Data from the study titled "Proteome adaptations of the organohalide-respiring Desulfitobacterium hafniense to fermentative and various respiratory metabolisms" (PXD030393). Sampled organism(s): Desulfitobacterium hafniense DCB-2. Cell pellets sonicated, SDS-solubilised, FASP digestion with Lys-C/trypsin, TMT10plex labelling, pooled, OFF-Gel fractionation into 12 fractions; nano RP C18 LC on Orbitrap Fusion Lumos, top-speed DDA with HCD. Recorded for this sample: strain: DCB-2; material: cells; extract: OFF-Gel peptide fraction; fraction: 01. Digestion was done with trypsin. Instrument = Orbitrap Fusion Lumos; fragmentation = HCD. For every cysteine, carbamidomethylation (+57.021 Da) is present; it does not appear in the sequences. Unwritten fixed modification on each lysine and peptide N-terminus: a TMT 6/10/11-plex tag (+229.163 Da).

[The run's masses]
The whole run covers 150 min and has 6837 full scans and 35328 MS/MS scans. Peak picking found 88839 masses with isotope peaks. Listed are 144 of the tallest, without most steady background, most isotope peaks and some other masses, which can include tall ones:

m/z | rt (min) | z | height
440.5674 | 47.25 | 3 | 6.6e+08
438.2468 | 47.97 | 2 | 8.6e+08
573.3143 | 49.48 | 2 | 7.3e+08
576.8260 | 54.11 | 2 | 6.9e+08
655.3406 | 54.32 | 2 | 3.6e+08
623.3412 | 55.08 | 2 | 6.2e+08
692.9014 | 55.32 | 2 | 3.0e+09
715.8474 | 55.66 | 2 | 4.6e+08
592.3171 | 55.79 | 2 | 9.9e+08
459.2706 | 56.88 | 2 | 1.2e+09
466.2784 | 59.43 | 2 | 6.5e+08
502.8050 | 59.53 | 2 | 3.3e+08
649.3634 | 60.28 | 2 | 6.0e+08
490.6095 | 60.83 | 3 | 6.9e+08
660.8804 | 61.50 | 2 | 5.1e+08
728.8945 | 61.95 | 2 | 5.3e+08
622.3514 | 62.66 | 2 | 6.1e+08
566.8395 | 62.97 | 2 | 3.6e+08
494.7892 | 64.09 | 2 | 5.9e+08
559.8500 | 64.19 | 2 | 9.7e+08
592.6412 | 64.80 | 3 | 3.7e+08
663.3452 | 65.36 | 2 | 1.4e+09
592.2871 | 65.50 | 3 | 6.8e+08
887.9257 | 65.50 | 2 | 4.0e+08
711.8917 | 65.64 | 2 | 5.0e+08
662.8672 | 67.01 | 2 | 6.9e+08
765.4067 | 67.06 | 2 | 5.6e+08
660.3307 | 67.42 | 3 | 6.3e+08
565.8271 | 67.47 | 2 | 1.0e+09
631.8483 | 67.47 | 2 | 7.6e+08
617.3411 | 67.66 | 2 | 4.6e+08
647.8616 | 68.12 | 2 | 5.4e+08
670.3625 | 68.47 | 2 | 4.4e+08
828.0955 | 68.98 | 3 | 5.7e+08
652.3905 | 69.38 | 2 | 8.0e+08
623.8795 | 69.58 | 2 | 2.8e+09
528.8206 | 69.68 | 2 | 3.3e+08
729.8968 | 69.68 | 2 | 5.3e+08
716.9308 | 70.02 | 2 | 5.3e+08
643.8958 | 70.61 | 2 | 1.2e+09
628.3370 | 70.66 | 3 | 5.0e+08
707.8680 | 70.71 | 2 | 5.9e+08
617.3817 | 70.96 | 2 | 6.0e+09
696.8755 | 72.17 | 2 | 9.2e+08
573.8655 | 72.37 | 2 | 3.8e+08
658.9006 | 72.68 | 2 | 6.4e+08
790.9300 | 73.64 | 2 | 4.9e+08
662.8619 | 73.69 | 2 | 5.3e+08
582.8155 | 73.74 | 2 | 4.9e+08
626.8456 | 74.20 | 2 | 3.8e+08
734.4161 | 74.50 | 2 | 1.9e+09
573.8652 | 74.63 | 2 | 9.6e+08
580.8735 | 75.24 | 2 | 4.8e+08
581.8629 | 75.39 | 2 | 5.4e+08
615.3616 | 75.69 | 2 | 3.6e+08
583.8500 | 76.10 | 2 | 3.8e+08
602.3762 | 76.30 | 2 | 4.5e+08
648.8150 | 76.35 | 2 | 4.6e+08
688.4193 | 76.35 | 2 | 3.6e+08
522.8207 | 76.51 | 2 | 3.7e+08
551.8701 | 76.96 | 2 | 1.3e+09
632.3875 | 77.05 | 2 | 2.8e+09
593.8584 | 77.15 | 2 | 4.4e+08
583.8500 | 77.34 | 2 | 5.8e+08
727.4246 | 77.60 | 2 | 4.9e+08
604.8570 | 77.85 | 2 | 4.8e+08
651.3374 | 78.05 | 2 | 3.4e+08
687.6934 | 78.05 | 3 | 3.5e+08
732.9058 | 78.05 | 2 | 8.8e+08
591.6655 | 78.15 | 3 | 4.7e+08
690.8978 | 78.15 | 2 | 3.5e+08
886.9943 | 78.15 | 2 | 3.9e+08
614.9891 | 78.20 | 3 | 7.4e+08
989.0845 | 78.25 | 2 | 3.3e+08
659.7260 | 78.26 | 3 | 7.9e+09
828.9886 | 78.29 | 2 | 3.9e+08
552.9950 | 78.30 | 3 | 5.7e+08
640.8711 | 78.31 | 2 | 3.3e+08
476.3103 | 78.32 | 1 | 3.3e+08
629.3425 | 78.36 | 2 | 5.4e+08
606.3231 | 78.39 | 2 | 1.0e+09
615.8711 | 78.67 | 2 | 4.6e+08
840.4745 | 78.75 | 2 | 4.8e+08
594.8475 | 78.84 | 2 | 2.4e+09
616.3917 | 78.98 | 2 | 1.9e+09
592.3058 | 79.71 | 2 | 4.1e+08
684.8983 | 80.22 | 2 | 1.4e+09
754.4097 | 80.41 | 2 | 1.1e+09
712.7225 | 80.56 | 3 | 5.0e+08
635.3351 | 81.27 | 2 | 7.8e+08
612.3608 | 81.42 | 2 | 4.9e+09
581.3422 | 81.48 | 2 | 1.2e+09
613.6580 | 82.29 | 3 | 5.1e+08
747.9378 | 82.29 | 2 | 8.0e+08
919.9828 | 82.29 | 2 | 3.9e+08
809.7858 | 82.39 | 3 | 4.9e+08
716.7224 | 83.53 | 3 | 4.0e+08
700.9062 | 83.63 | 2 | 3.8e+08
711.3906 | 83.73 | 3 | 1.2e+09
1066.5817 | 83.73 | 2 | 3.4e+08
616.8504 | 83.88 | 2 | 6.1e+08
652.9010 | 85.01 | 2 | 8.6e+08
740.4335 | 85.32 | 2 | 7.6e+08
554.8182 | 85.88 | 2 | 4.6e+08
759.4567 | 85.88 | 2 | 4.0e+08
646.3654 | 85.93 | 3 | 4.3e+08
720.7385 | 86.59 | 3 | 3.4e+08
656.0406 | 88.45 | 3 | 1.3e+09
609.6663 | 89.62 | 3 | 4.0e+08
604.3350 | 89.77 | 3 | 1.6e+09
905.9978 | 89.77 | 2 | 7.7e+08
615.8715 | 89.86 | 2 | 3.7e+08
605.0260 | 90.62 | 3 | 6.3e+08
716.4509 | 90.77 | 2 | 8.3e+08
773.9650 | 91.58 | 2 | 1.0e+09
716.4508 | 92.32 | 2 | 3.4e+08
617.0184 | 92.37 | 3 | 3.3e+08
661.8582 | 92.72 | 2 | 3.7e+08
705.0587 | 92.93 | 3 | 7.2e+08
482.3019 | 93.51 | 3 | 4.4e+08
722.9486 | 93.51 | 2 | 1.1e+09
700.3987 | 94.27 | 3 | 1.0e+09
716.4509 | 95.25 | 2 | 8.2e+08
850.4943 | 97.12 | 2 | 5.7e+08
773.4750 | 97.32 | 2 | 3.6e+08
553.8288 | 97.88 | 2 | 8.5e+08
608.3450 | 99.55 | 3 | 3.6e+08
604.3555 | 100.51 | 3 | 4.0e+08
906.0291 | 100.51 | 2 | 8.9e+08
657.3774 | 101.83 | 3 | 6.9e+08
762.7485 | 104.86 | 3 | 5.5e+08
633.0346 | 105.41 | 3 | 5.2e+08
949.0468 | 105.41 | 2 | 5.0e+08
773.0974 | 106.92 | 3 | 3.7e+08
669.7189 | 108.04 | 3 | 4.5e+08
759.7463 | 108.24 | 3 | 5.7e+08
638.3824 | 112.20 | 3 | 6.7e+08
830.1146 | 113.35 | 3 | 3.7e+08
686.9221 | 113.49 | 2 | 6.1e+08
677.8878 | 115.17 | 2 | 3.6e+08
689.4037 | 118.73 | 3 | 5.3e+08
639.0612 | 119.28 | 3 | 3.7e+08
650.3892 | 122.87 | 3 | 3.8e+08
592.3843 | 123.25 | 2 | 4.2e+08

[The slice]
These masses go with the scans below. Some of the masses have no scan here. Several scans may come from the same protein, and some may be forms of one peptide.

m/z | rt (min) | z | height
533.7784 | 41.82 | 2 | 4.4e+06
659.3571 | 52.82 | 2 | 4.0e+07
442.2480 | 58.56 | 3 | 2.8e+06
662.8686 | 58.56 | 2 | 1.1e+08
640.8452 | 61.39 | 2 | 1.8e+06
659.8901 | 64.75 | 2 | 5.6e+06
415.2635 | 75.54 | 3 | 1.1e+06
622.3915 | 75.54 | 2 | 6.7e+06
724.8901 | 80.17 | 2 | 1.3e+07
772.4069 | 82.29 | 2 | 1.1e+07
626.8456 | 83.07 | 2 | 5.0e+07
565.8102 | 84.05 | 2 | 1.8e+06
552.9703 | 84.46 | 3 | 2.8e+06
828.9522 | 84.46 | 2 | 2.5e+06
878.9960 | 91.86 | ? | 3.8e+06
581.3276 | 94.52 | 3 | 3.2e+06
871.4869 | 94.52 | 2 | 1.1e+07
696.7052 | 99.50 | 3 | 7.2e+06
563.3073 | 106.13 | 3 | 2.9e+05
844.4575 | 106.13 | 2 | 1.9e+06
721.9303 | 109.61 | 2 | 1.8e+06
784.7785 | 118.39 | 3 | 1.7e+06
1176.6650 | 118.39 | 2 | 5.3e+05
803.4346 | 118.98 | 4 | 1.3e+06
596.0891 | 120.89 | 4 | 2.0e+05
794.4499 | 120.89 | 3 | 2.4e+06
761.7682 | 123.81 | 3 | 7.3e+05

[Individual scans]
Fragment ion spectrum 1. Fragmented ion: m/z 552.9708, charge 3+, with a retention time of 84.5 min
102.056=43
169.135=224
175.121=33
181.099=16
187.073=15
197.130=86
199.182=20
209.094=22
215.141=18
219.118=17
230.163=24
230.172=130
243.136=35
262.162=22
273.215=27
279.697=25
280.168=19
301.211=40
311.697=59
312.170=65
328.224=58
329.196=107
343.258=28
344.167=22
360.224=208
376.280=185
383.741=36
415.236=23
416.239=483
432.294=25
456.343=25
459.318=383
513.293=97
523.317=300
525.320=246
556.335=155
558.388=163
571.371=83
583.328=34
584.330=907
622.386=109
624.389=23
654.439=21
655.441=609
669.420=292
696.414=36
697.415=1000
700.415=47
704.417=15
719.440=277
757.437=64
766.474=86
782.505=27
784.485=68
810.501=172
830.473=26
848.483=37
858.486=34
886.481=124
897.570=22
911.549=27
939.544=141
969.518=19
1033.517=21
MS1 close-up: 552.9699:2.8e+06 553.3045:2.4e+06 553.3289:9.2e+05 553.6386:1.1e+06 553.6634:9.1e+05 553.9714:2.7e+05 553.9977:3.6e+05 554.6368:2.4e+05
Match: IIDEGEM(ox)VPVPGR [fairly confident]
Source protein: Citrate synthase (Dhaf_0903, B8FY79)
Peaks accounted for:
mz,ion
102.06,imm E
175.12,y1
230.17,tag ion
312.17,y3-NH3
329.20,y3
343.26,b1
456.34,b2
525.32,y5
571.37,b3
624.39,y6
700.42,b4
757.44,b5
858.49,a6
886.48,b6
969.52,b7-CH4SO
1033.52,b7

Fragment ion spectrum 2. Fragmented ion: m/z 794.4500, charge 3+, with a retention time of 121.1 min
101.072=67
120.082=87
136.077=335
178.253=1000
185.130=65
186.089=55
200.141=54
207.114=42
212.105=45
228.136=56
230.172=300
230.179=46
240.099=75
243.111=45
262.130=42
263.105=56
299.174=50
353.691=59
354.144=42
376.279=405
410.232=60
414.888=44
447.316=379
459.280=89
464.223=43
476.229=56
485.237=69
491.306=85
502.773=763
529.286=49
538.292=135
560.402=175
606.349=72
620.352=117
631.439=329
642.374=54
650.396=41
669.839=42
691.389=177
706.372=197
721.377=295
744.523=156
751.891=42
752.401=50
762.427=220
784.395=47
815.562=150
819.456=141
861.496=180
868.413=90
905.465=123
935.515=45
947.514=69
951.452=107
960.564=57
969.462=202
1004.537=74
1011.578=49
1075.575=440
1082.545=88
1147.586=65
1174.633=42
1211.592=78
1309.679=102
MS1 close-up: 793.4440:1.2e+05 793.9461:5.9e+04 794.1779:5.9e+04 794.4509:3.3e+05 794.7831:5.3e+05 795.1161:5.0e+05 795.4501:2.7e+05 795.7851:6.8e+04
Match: GTAFDM(ox)TIEQNLAIALAK [confident]
Source protein: ABC transporter related (Dhaf_4551, B8FWQ4)
Peaks accounted for:
mz,ion
101.07,imm Q
120.08,imm F
230.17,tag ion
299.17,int NLA
376.28,y1
447.32,y2
459.28,b3
485.24,int IEQN
560.40,y3
606.35,b4
631.44,y4
650.40,y10²⁺
721.38,b5
744.52,y5
815.56,y6
868.41,b6
905.47,b7-CH4SO
951.45,b7-H2O
969.46,b7
1082.55,b8
1147.59,b9-CH4SO
1211.59,b9

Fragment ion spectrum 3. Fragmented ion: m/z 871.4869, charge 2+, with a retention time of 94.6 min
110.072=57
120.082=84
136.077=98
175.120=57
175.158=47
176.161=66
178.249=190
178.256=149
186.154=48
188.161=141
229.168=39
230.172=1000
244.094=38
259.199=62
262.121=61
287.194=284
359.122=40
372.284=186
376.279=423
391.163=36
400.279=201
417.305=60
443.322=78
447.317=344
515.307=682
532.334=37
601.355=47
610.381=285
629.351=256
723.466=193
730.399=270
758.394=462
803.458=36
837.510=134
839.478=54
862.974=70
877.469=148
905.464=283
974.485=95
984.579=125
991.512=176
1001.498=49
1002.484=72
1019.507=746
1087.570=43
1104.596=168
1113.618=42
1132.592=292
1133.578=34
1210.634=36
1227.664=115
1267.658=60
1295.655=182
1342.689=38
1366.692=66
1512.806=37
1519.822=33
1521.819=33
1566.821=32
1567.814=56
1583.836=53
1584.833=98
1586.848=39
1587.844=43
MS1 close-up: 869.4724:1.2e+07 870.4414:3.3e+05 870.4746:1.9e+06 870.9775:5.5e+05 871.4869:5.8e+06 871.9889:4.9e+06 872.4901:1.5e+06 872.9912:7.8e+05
Match: GLDNEFNLYAK [confident]
Source protein: Citrate synthase (Dhaf_0903, B8FY79)
Peaks accounted for:
mz,ion
120.08,imm F
136.08,imm Y
230.17,tag ion
244.09,int NE
259.20,a1
262.12,int FN
287.19,b1
359.12,int DNE
372.28,a2
376.28,y1
391.16,int NEF
400.28,b2
447.32,y2
515.31,b3
601.36,a4
610.38,y3
629.35,b4
723.47,y4
730.40,a5
758.39,b5
837.51,y5
862.97,precursor-NH3²⁺
877.47,a6
905.46,b6
984.58,y6
991.51,a7
1001.50,b7-H2O
1002.48,b7-NH3
1019.51,b7
1104.60,a8
1113.62,y7
1132.59,b8
1210.63,y8-NH3
1227.66,y8
1267.66,a9
1295.66,b9
1342.69,y9
1366.69,b10

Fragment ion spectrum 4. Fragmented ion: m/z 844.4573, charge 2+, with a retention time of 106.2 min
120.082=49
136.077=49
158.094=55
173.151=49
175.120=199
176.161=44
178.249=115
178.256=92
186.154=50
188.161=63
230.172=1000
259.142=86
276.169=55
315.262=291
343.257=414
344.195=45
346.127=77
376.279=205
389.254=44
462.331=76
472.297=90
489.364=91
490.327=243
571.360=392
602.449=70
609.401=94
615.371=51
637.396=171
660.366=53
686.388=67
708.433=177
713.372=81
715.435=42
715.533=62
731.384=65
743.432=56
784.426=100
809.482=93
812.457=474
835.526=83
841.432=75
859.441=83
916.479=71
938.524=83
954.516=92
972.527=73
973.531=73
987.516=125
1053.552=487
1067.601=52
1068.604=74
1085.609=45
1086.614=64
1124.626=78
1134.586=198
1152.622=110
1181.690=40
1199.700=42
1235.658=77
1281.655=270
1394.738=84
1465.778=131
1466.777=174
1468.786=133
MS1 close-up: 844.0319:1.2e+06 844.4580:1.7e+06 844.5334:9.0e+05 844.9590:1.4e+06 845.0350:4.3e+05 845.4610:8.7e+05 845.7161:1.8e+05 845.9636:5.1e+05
Match: LFFATEDVM(ox)ITR [confident]
Source protein: Uncharacterized protein (Dhaf_0460, B8G204)
Peaks accounted for:
mz,ion
120.08,imm F
158.09,y1-NH3
175.12,y1
230.17,tag ion
259.14,y2-NH3
276.17,y2
315.26,a1
343.26,b1
346.13,int TED
389.25,y3
462.33,a2
490.33,b2
571.36,y5-CH4SO
609.40,a3
637.40,b3
686.39,y6-CH4SO
708.43,b4
809.48,b5
812.46,precursor-CH4SO²⁺
916.48,y8-CH4SO
938.52,b6
987.52,y9-CH4SO
1053.55,b7
1124.63,a8
1134.59,y10-CH4SO
1152.62,b8
1235.66,b9-CH4SO
1281.66,b9-H2O
1394.74,b10-H2O

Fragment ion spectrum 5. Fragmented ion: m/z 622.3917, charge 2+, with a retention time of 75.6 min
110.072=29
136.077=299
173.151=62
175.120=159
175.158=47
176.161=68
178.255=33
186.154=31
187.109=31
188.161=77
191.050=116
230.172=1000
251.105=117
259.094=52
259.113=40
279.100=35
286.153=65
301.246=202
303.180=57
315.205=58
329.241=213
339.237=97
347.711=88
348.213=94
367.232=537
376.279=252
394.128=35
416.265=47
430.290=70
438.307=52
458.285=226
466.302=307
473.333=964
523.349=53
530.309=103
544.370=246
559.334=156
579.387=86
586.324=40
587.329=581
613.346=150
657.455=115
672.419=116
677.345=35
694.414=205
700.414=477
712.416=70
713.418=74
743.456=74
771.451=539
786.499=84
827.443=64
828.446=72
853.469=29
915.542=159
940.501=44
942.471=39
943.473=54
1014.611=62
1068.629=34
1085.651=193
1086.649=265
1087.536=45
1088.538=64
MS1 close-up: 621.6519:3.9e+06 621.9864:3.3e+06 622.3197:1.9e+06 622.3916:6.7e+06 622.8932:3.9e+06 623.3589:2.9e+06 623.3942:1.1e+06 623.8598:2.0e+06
Match: VEELAPK [confident]
Source protein: Citrate synthase (Dhaf_0903, B8FY79)
Peaks accounted for:
mz,ion
230.17,tag ion
259.09,int EE
301.25,a1
329.24,b1
376.28,y1
430.29,a2
458.29,b2
473.33,y2
544.37,y3
559.33,a3
587.33,b3
657.46,y4
672.42,a4
700.41,b4
743.46,a5
771.45,b5
786.50,y5
915.54,y6

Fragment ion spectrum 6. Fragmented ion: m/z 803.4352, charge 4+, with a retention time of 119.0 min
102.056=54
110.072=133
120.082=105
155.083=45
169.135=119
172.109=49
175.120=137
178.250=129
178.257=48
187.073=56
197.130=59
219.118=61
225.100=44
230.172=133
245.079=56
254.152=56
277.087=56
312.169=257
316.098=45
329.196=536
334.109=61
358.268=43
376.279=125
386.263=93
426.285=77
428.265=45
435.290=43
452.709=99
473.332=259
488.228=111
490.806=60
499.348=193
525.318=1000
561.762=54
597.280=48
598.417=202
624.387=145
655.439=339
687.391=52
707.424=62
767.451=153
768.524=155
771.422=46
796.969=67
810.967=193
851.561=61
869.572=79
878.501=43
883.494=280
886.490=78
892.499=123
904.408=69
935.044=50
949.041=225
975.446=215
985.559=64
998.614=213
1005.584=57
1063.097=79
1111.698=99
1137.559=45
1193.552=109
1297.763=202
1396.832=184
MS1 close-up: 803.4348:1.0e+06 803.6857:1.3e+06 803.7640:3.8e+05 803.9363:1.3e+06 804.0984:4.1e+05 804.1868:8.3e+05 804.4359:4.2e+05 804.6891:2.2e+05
Against scan 1, this peptide measures about 1553.82 Da heavier. Recurring here: that scan's y1, y3, y5 and y6.
Match: GVLVGLTEIGEVHSYIIDEGEM(ox)VPVPGR [confident]
Source protein: Citrate synthase (Dhaf_0903, B8FY79)
Peaks accounted for:
mz,ion
102.06,imm E
110.07,imm H
155.08,int PG
169.14,int VP-CO
175.12,y1
187.07,int GE
197.13,int VP
225.10,int HS
230.17,tag ion
245.08,int DE
254.15,int VPG
277.09,int EM(ox)
312.17,y3-NH3
316.10,int GEM(ox)-H2O
329.20,y3
334.11,int GEM(ox)
358.27,a2
386.26,b2
428.27,y4
499.35,b3
525.32,y5
598.42,b4
624.39,y6
655.44,b5
707.42,y7-CH4SO
767.45,b13²⁺
768.52,b6
771.42,y7
810.97,b14²⁺
851.56,b7-H2O
869.57,b7
883.49,b15-H2O²⁺
892.50,b15²⁺
949.04,b16²⁺
998.61,b8
1005.58,b17²⁺
1063.10,b18²⁺
1111.70,b9
1137.56,y11-CH4SO
1297.76,b11
1396.83,b12

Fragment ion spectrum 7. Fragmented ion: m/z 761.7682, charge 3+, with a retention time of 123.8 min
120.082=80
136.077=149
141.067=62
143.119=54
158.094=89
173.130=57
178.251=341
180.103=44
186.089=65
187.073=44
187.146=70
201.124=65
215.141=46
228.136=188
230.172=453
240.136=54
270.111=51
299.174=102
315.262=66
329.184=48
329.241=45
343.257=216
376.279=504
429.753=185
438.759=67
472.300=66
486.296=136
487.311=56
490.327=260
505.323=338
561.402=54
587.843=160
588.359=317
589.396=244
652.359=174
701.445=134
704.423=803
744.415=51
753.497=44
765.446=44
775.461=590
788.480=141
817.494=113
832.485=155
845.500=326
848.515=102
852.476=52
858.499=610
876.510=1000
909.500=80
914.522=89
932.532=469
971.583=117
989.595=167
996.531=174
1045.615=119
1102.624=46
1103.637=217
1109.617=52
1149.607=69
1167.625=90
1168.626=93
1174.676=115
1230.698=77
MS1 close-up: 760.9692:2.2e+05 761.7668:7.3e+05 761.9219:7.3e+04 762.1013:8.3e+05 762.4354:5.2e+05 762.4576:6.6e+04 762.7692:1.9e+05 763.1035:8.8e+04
Match: LFVDATINALSGSLM(ox)EK [confident]
Source protein: Uncharacterized protein (Dhaf_0460, B8G204)
Peaks accounted for:
mz,ion
120.08,imm F
158.09,int NA-CO
173.13,int LS-CO
186.09,int NA
187.07,int DA
187.15,int TI-CO
201.12,int LS
215.14,int TI
228.14,int IN
230.17,tag ion
299.17,int INA
315.26,a1
329.18,int TIN
343.26,b1
376.28,y1
487.31,y2-H2O
490.33,b2
505.32,y2
561.40,a3
588.36,y3-CH4SO
589.40,b3
652.36,y3
701.45,y4-CH4SO
704.42,b4
765.45,y4
775.46,b5
788.48,y5-CH4SO
845.50,y6-CH4SO
848.52,a6
852.48,y5
858.50,b6-H2O
876.51,b6
909.50,y6
932.53,y7-CH4SO
971.58,b7-H2O
989.60,b7
996.53,y7
1045.62,y8-CH4SO
1103.64,b8
1109.62,y8
1174.68,b9
1230.70,y10-CH4SO

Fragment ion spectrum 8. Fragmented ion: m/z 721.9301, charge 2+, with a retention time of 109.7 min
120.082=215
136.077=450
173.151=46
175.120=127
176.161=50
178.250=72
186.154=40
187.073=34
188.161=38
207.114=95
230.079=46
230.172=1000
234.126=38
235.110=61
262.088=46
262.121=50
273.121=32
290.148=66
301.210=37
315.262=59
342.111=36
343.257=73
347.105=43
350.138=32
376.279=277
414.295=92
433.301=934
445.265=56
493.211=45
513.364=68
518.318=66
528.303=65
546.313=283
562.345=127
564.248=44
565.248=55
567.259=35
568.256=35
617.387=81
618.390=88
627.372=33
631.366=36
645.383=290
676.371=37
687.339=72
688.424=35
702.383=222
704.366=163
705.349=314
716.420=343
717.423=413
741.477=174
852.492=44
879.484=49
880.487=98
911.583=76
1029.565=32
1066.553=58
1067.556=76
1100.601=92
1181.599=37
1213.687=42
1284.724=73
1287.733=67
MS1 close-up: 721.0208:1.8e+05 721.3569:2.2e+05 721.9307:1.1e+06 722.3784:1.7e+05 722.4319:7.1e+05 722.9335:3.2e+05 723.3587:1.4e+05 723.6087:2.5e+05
Match: LAVLDLGLEDR [fairly confident]
Source protein: ABC transporter related (Dhaf_4551, B8FWQ4)
Peaks accounted for:
mz,ion
175.12,y1
230.17,tag ion
273.12,y2-NH3
290.15,y2
315.26,a1
343.26,b1
414.30,b2
513.36,b3
702.38,y6
741.48,b5
911.58,b7
1029.57,y9
1100.60,y10

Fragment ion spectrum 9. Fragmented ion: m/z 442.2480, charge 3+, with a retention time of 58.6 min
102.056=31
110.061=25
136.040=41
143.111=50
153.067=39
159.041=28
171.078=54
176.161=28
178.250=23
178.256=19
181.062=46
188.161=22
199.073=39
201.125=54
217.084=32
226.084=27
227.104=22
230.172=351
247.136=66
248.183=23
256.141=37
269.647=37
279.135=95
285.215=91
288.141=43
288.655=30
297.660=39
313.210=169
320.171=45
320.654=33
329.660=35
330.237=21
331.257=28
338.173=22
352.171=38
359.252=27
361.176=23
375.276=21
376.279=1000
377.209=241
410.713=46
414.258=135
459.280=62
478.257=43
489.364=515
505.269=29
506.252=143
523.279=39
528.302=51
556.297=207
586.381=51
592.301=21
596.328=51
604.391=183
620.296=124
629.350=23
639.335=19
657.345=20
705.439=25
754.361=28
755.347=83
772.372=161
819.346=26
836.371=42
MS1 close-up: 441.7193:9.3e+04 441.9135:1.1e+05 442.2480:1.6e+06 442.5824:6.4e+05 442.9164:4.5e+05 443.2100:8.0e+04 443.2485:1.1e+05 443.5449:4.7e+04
Match: M(ox)ENTDLK [confident]
Source protein: Citrate synthase (Dhaf_0903, B8FY79)
Peaks accounted for:
mz,ion
102.06,imm E
199.07,int TD-H2O
217.08,int TD
230.17,tag ion
359.25,y1-NH3
376.28,y1
377.21,b1
478.26,a2
489.36,y2
506.25,b2
556.30,b3-CH4SO
586.38,y3-H2O
592.30,a3
604.39,y3
620.30,b3
657.35,b4-CH4SO
705.44,y4
772.37,b5-CH4SO
819.35,b5-NH3
836.37,b5

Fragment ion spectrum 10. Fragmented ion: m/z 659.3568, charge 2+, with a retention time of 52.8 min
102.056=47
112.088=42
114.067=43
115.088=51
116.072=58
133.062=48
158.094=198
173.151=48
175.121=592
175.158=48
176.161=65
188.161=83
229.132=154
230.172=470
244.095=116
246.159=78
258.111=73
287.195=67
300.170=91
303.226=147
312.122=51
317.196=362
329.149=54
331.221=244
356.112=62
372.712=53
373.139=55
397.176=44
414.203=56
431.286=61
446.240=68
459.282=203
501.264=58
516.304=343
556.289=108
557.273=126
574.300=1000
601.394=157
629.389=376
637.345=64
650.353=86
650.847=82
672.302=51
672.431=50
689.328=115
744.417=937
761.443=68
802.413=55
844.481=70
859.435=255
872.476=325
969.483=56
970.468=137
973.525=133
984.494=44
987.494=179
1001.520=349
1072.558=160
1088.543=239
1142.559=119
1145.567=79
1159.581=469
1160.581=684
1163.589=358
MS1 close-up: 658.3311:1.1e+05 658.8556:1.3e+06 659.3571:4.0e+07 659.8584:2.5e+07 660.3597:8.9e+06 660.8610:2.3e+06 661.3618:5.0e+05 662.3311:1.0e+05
Match: TQGLDQEAAR [confident]
Source protein: Putative zinc ribbon domain-containing protein (Dhaf_3957, B8FSI2)
Peaks accounted for:
mz,ion
102.06,imm E
112.09,imm R-NH3
158.09,y1-NH3
175.12,y1
229.13,y2-NH3
230.17,tag ion
244.10,int DQ
246.16,y2
258.11,int QE
300.17,y3-NH3
303.23,a1
317.20,y3
329.15,int QEA
331.22,b1
373.14,int DQE
414.20,int QGLD
431.29,a2
446.24,y4
459.28,b2
516.30,b3
556.29,y5-H2O
557.27,y5-NH3
574.30,y5
601.39,a4
629.39,b4
650.35,precursor-H2O²⁺
650.85,precursor-NH3²⁺
672.30,y6-NH3
689.33,y6
744.42,b5
802.41,y7
844.48,a6
859.44,y8
872.48,b6
969.48,y9-H2O
970.47,y9-NH3
973.53,a7
984.49,b7-NH3
987.49,y9
1001.52,b7
1072.56,b8

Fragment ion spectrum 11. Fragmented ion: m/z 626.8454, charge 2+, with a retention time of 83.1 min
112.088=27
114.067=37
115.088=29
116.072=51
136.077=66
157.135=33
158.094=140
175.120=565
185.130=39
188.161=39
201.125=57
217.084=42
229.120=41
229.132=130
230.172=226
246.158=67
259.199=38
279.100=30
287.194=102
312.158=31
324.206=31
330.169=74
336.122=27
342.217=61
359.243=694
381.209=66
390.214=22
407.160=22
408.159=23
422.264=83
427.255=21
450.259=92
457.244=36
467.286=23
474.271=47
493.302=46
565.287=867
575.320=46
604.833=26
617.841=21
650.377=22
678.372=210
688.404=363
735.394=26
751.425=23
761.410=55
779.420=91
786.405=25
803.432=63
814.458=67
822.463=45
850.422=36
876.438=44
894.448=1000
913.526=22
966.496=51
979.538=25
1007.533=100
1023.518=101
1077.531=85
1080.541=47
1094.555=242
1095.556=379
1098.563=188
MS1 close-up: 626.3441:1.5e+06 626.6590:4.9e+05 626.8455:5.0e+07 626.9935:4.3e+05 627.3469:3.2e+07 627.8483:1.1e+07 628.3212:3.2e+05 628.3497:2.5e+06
Match: GYDITDLAR [confident]
Source protein: Citrate synthase (Dhaf_0903, B8FY79)
Peaks accounted for:
mz,ion
112.09,imm R-NH3
136.08,imm Y
157.14,int LA-CO
158.09,y1-NH3
175.12,y1
185.13,int LA
201.13,int DI-CO
217.08,int TD
229.12,int DI
229.13,y2-NH3
230.17,tag ion
246.16,y2
259.20,a1
279.10,int YD
287.19,b1
312.16,int DIT-H2O
330.17,int DIT
342.22,y3-NH3
359.24,y3
422.26,a2
450.26,b2
457.24,y4-NH3
474.27,y4
565.29,b3
575.32,y5
617.84,precursor-H2O²⁺
650.38,a4
678.37,b4
688.40,y6
751.43,a5
761.41,b5-H2O
779.42,b5
786.41,y7-NH3
803.43,y7
876.44,b6-H2O
894.45,b6
966.50,y8
979.54,a7
1007.53,b7

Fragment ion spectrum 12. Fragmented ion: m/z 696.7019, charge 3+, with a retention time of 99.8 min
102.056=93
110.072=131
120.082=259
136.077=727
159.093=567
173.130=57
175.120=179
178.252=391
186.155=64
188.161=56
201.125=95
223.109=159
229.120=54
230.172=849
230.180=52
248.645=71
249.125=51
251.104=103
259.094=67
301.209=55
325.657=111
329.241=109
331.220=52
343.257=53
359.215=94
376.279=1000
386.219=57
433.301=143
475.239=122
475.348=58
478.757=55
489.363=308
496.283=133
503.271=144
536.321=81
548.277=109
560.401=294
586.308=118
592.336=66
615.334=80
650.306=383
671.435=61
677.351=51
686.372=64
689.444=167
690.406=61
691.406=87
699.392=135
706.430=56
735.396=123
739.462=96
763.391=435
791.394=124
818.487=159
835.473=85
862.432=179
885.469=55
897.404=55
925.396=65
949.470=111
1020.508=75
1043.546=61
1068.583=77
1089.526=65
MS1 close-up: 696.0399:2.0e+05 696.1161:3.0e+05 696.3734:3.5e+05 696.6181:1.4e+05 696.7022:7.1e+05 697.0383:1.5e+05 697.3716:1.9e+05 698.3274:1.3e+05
Match: SGEM(ox)IWASYEEAIK [confident]
Source protein: Uncharacterized protein (Dhaf_0460, B8G204)
Peaks accounted for:
mz,ion
102.06,imm E
136.08,imm Y
159.09,imm W
223.11,int SY-CO
230.17,tag ion
251.10,int SY
259.09,int EE
376.28,y1
489.36,y2
503.27,b3
560.40,y3
586.31,b4-CH4SO
650.31,b4
671.44,y4-H2O
689.44,y4
699.39,b5-CH4SO
735.40,a5
763.39,b5
818.49,y5
885.47,b6-CH4SO
949.47,b6
1020.51,b7
1043.55,b8-CH4SO
1068.58,y7
1089.53,b8-H2O

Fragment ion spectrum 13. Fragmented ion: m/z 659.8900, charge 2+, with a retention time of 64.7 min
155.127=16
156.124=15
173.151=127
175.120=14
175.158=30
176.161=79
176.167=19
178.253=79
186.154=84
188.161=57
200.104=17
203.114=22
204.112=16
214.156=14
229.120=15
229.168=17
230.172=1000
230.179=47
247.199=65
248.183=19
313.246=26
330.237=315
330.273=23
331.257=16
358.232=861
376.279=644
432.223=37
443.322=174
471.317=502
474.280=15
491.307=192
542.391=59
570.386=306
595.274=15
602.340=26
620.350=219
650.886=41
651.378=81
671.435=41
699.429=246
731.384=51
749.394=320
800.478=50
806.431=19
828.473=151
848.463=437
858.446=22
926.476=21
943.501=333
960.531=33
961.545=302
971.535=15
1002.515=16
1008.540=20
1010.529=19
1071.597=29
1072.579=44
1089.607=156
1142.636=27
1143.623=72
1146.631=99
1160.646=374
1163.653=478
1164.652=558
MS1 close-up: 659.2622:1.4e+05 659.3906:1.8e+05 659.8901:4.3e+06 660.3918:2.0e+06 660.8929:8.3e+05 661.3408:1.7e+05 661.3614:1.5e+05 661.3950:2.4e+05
Match: QIVEEDK [confident]
Source protein: ABC transporter related (Dhaf_4551, B8FWQ4)
Peaks accounted for:
mz,ion
229.12,int VE
230.17,tag ion
330.24,a1
358.23,b1
376.28,y1
443.32,a2
471.32,b2
474.28,y2-NH3
491.31,y2
542.39,a3
570.39,b3
602.34,y3-H2O
620.35,y3
650.89,precursor-H2O²⁺
651.38,precursor-NH3²⁺
671.44,a4
699.43,b4
731.38,y4-H2O
749.39,y4
800.48,a5
828.47,b5
848.46,y5
926.48,b6-NH3
943.50,b6
961.55,y6

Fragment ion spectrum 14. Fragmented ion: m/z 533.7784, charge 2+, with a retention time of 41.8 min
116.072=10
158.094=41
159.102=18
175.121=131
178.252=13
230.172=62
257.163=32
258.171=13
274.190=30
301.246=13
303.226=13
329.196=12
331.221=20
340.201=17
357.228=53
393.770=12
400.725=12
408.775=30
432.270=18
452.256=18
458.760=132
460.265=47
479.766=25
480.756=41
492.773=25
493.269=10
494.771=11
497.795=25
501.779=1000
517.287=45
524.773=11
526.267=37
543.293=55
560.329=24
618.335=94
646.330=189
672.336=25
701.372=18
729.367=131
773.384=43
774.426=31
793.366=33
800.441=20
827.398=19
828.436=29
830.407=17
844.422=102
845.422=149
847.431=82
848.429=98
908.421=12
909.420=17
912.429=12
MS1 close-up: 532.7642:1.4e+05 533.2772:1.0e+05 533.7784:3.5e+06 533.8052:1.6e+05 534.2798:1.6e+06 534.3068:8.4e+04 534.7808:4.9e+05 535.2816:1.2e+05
Match: TEGEM(ox)VR [confident]
Source protein: Cytochrome d ubiquinol oxidase, subunit II (Dhaf_1311, B8G249)
Peaks accounted for:
mz,ion
158.09,y1-NH3
175.12,y1
230.17,tag ion
257.16,y2-NH3
274.19,y2
303.23,a1
331.22,b1
357.23,y3-CH4SO
432.27,a2
460.27,b2
501.78,precursor-CH4SO²⁺
517.29,b3
524.77,precursor-H2O²⁺
543.29,y5-CH4SO
618.34,a4
646.33,b4
672.34,y6-CH4SO
729.37,b5-CH4SO
793.37,b5
828.44,b6-CH4SO

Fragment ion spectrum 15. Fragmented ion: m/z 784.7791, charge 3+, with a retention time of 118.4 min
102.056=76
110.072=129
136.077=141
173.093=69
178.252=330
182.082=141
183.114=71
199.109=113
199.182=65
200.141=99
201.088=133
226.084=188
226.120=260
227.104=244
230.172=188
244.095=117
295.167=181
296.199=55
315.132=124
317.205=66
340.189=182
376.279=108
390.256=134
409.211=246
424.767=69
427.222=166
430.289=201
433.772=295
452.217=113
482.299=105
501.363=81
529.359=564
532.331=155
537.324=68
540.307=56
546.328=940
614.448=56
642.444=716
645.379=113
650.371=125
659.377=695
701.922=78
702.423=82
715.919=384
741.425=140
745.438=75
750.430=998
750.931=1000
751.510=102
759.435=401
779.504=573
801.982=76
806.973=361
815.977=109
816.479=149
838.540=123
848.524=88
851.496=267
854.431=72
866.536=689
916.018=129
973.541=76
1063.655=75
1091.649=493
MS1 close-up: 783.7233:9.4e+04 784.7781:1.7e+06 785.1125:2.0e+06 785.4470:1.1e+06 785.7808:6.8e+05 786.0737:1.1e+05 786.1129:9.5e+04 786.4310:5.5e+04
Match: SLVIHSPQPELSLAENILY [confident]
Source protein: Citrate synthase (Dhaf_0903, B8FY79)
Peaks accounted for:
mz,ion
102.06,imm E
110.07,imm H
136.08,imm Y
173.09,int AE-CO
182.08,y1
199.11,int PE-CO
201.09,int AE
226.08,int EN-H2O
226.12,int PQ
227.10,int PE
230.17,tag ion
244.10,int EN
295.17,y2
315.13,int AEN
317.21,b1
340.19,int PEL
390.26,b5²⁺
424.77,b6-H2O²⁺
427.22,int PELS
430.29,b2
433.77,b6²⁺
452.22,int PQPE
482.30,b7²⁺
501.36,a3
529.36,b3
537.32,b8-H2O²⁺
540.31,int PELSL
546.33,b8²⁺
614.45,a4
642.44,b4
650.37,b10-H2O²⁺
659.38,b10²⁺
715.92,b11²⁺
750.43,b12-H2O²⁺
750.93,b12-H2O²⁺ 13C
751.51,a5
759.44,b12²⁺
779.50,b5
806.97,b13-H2O²⁺
815.98,b13²⁺
816.48,b13²⁺ 13C
838.54,a6
848.52,b6-H2O
851.50,b14²⁺
866.54,b6
916.02,b15²⁺
1063.66,a8
1091.65,b8

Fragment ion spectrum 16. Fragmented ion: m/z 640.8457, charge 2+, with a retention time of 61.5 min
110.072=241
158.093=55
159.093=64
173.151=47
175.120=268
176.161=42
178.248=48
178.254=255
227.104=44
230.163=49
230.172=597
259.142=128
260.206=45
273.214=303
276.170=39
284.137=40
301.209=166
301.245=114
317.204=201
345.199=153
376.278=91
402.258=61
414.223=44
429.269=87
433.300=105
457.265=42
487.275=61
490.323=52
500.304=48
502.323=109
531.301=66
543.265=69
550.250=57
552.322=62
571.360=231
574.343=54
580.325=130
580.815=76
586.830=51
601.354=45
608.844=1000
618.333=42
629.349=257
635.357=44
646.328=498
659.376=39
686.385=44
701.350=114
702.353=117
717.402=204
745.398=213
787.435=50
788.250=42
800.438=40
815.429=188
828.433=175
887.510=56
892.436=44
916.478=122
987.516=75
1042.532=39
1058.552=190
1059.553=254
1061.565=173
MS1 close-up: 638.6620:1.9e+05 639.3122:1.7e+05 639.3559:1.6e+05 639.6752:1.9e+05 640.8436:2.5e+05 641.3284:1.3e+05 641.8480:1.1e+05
Against scan 4, the neutral mass is about 407.22 Da lighter. Shared peaks include scan 4's y1 and y2. Moved by the same mass: scan 4's b4 to 301.21 (b1 here), b5 to 402.26 (b2 here), b6 to 531.30 (b3 here), b7 to 646.33 (b4 here), b8 to 745.40 (b5 here).
Match: ATEDVM(ox)ITR [confident]
Source protein: Uncharacterized protein (Dhaf_0460, B8G204)
Peaks accounted for:
mz,ion
158.09,y1-NH3
175.12,y1
230.17,tag ion
259.14,y2-NH3
273.21,a1
276.17,y2
301.21,b1
402.26,b2
531.30,b3
571.36,y5-CH4SO
608.84,precursor-CH4SO²⁺
618.33,y5-NH3
635.36,y5
646.33,b4
686.39,y6-CH4SO
717.40,a5
745.40,b5
815.43,y7-CH4SO
828.43,b6-CH4SO
892.44,b6
916.48,y8-CH4SO
987.52,b7-H2O

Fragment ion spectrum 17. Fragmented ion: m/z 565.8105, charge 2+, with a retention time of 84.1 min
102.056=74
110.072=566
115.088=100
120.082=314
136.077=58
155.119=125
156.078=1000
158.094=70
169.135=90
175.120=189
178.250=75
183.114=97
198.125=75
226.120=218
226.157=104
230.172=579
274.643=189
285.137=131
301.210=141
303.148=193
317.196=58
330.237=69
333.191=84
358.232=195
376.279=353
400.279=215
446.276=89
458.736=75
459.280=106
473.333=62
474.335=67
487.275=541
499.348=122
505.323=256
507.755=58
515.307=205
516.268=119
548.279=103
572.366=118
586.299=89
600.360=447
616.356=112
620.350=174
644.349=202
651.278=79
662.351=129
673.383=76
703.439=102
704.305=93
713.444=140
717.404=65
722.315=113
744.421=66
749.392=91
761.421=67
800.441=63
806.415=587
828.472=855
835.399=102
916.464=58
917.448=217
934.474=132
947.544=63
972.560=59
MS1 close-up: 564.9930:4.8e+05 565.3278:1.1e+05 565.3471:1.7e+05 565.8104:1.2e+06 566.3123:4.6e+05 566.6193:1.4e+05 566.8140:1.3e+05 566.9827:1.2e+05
Match: QELIDFH [confident]
Source protein: Citrate synthase (Dhaf_0903, B8FY79)
Peaks accounted for:
mz,ion
102.06,imm E
110.07,imm H
120.08,imm F
156.08,y1
230.17,tag ion
285.14,y2-H2O
303.15,y2
330.24,a1
358.23,b1
459.28,a2
487.28,b2
572.37,a3
600.36,b3
644.35,y5
713.44,b4
828.47,b5

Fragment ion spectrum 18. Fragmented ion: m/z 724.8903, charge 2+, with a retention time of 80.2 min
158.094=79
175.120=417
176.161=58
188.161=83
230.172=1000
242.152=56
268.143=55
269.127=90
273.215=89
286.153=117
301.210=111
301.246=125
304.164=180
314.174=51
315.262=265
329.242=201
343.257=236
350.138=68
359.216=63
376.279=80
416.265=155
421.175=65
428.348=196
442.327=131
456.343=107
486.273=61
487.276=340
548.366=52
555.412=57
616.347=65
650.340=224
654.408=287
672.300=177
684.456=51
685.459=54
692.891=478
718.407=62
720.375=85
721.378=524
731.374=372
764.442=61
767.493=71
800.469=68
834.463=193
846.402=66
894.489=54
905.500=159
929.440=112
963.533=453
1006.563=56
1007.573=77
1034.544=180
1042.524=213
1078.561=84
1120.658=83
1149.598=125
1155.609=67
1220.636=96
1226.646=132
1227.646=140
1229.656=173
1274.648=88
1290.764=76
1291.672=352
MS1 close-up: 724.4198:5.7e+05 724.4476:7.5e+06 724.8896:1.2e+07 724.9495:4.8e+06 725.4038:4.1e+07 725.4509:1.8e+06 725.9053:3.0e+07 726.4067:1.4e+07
Match: IIM(ox)DLQGEER [confident]
Source protein: ABC transporter related (Dhaf_4551, B8FWQ4)
Peaks accounted for:
mz,ion
158.09,y1-NH3
175.12,y1
230.17,tag ion
286.15,y2-H2O
304.16,y2
315.26,a1
343.26,b1
428.35,a2
456.34,b2
654.41,b4-CH4SO
692.89,precursor-CH4SO²⁺
718.41,b4
731.37,y6
767.49,b5-CH4SO
846.40,y7
929.44,y8-CH4SO
1042.52,y9-CH4SO
Looks chimeric with: AADYAIAEIQR/2 at m/z 725.40, with y3 416.27, b3 487.28, y5 616.35, b4 650.34, b5 721.38, y7 800.47, b6 834.46, b7 905.50, y8 963.53, b8 1034.54, y9 1078.56, y10 1149.60

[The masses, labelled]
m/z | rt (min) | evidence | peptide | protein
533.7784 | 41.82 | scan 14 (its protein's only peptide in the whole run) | TEGEM(ox)VR | Cytochrome d ubiquinol oxidase, subunit II (B8G249) (rests on one peptide)
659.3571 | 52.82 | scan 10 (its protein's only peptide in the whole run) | TQGLDQEAAR | Putative zinc ribbon domain-containing protein (B8FSI2) (rests on one peptide)
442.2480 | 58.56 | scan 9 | M(ox)ENTDLK | Citrate synthase (B8FY79)
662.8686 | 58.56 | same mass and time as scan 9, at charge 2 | M(ox)ENTDLK | Citrate synthase (B8FY79)
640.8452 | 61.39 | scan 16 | ATEDVM(ox)ITR | Uncharacterized protein (B8G204)
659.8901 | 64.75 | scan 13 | QIVEEDK | ABC transporter related (B8FWQ4)
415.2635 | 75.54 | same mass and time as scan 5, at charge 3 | VEELAPK | Citrate synthase (B8FY79)
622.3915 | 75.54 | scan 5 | VEELAPK | Citrate synthase (B8FY79)
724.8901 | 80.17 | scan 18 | IIM(ox)DLQGEER | ABC transporter related (B8FWQ4)
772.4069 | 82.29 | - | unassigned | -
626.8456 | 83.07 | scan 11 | GYDITDLAR | Citrate synthase (B8FY79)
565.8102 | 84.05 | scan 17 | QELIDFH | Citrate synthase (B8FY79)
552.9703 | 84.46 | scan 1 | IIDEGEM(ox)VPVPGR | Citrate synthase (B8FY79)
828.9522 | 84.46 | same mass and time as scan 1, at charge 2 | IIDEGEM(ox)VPVPGR | Citrate synthase (B8FY79)
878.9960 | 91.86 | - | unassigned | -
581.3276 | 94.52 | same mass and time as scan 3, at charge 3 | GLDNEFNLYAK | Citrate synthase (B8FY79)
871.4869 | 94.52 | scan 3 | GLDNEFNLYAK | Citrate synthase (B8FY79)
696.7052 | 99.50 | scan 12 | SGEM(ox)IWASYEEAIK | Uncharacterized protein (B8G204)
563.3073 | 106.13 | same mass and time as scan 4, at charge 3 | LFFATEDVM(ox)ITR | Uncharacterized protein (B8G204)
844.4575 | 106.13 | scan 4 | LFFATEDVM(ox)ITR | Uncharacterized protein (B8G204)
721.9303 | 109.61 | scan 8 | LAVLDLGLEDR | ABC transporter related (B8FWQ4)
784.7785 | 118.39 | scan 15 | SLVIHSPQPELSLAENILY | Citrate synthase (B8FY79)
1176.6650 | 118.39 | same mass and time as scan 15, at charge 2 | SLVIHSPQPELSLAENILY | Citrate synthase (B8FY79)
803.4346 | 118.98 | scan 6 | GVLVGLTEIGEVHSYIIDEGEM(ox)VPVPGR | Citrate synthase (B8FY79)
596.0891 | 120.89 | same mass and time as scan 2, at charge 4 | GTAFDM(ox)TIEQNLAIALAK | ABC transporter related (B8FWQ4)
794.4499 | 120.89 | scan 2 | GTAFDM(ox)TIEQNLAIALAK | ABC transporter related (B8FWQ4)
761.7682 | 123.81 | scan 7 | LFVDATINALSGSLM(ox)EK | Uncharacterized protein (B8G204)

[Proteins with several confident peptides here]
- Scans 1, 3, 5, 6, 9, 11, 15 and 17: 8 peptides of Citrate synthase (Dhaf_0903, B8FY79). These scans cover residues 1-7, 48-75, 80-88, 114-120, 202-220 and 358-375 of its 455 residues.
- Scans 2, 8, 13 and 18: 4 peptides of ABC transporter related (Dhaf_4551, B8FWQ4). These scans cover residues 92-109, 131-141, 193-199 and 227-236 of its 264 residues.
- Scans 4, 7, 12 and 16: 4 peptides of Uncharacterized protein (Dhaf_0460, B8G204). These scans cover residues 2-15 and 140-168 of its 219 residues.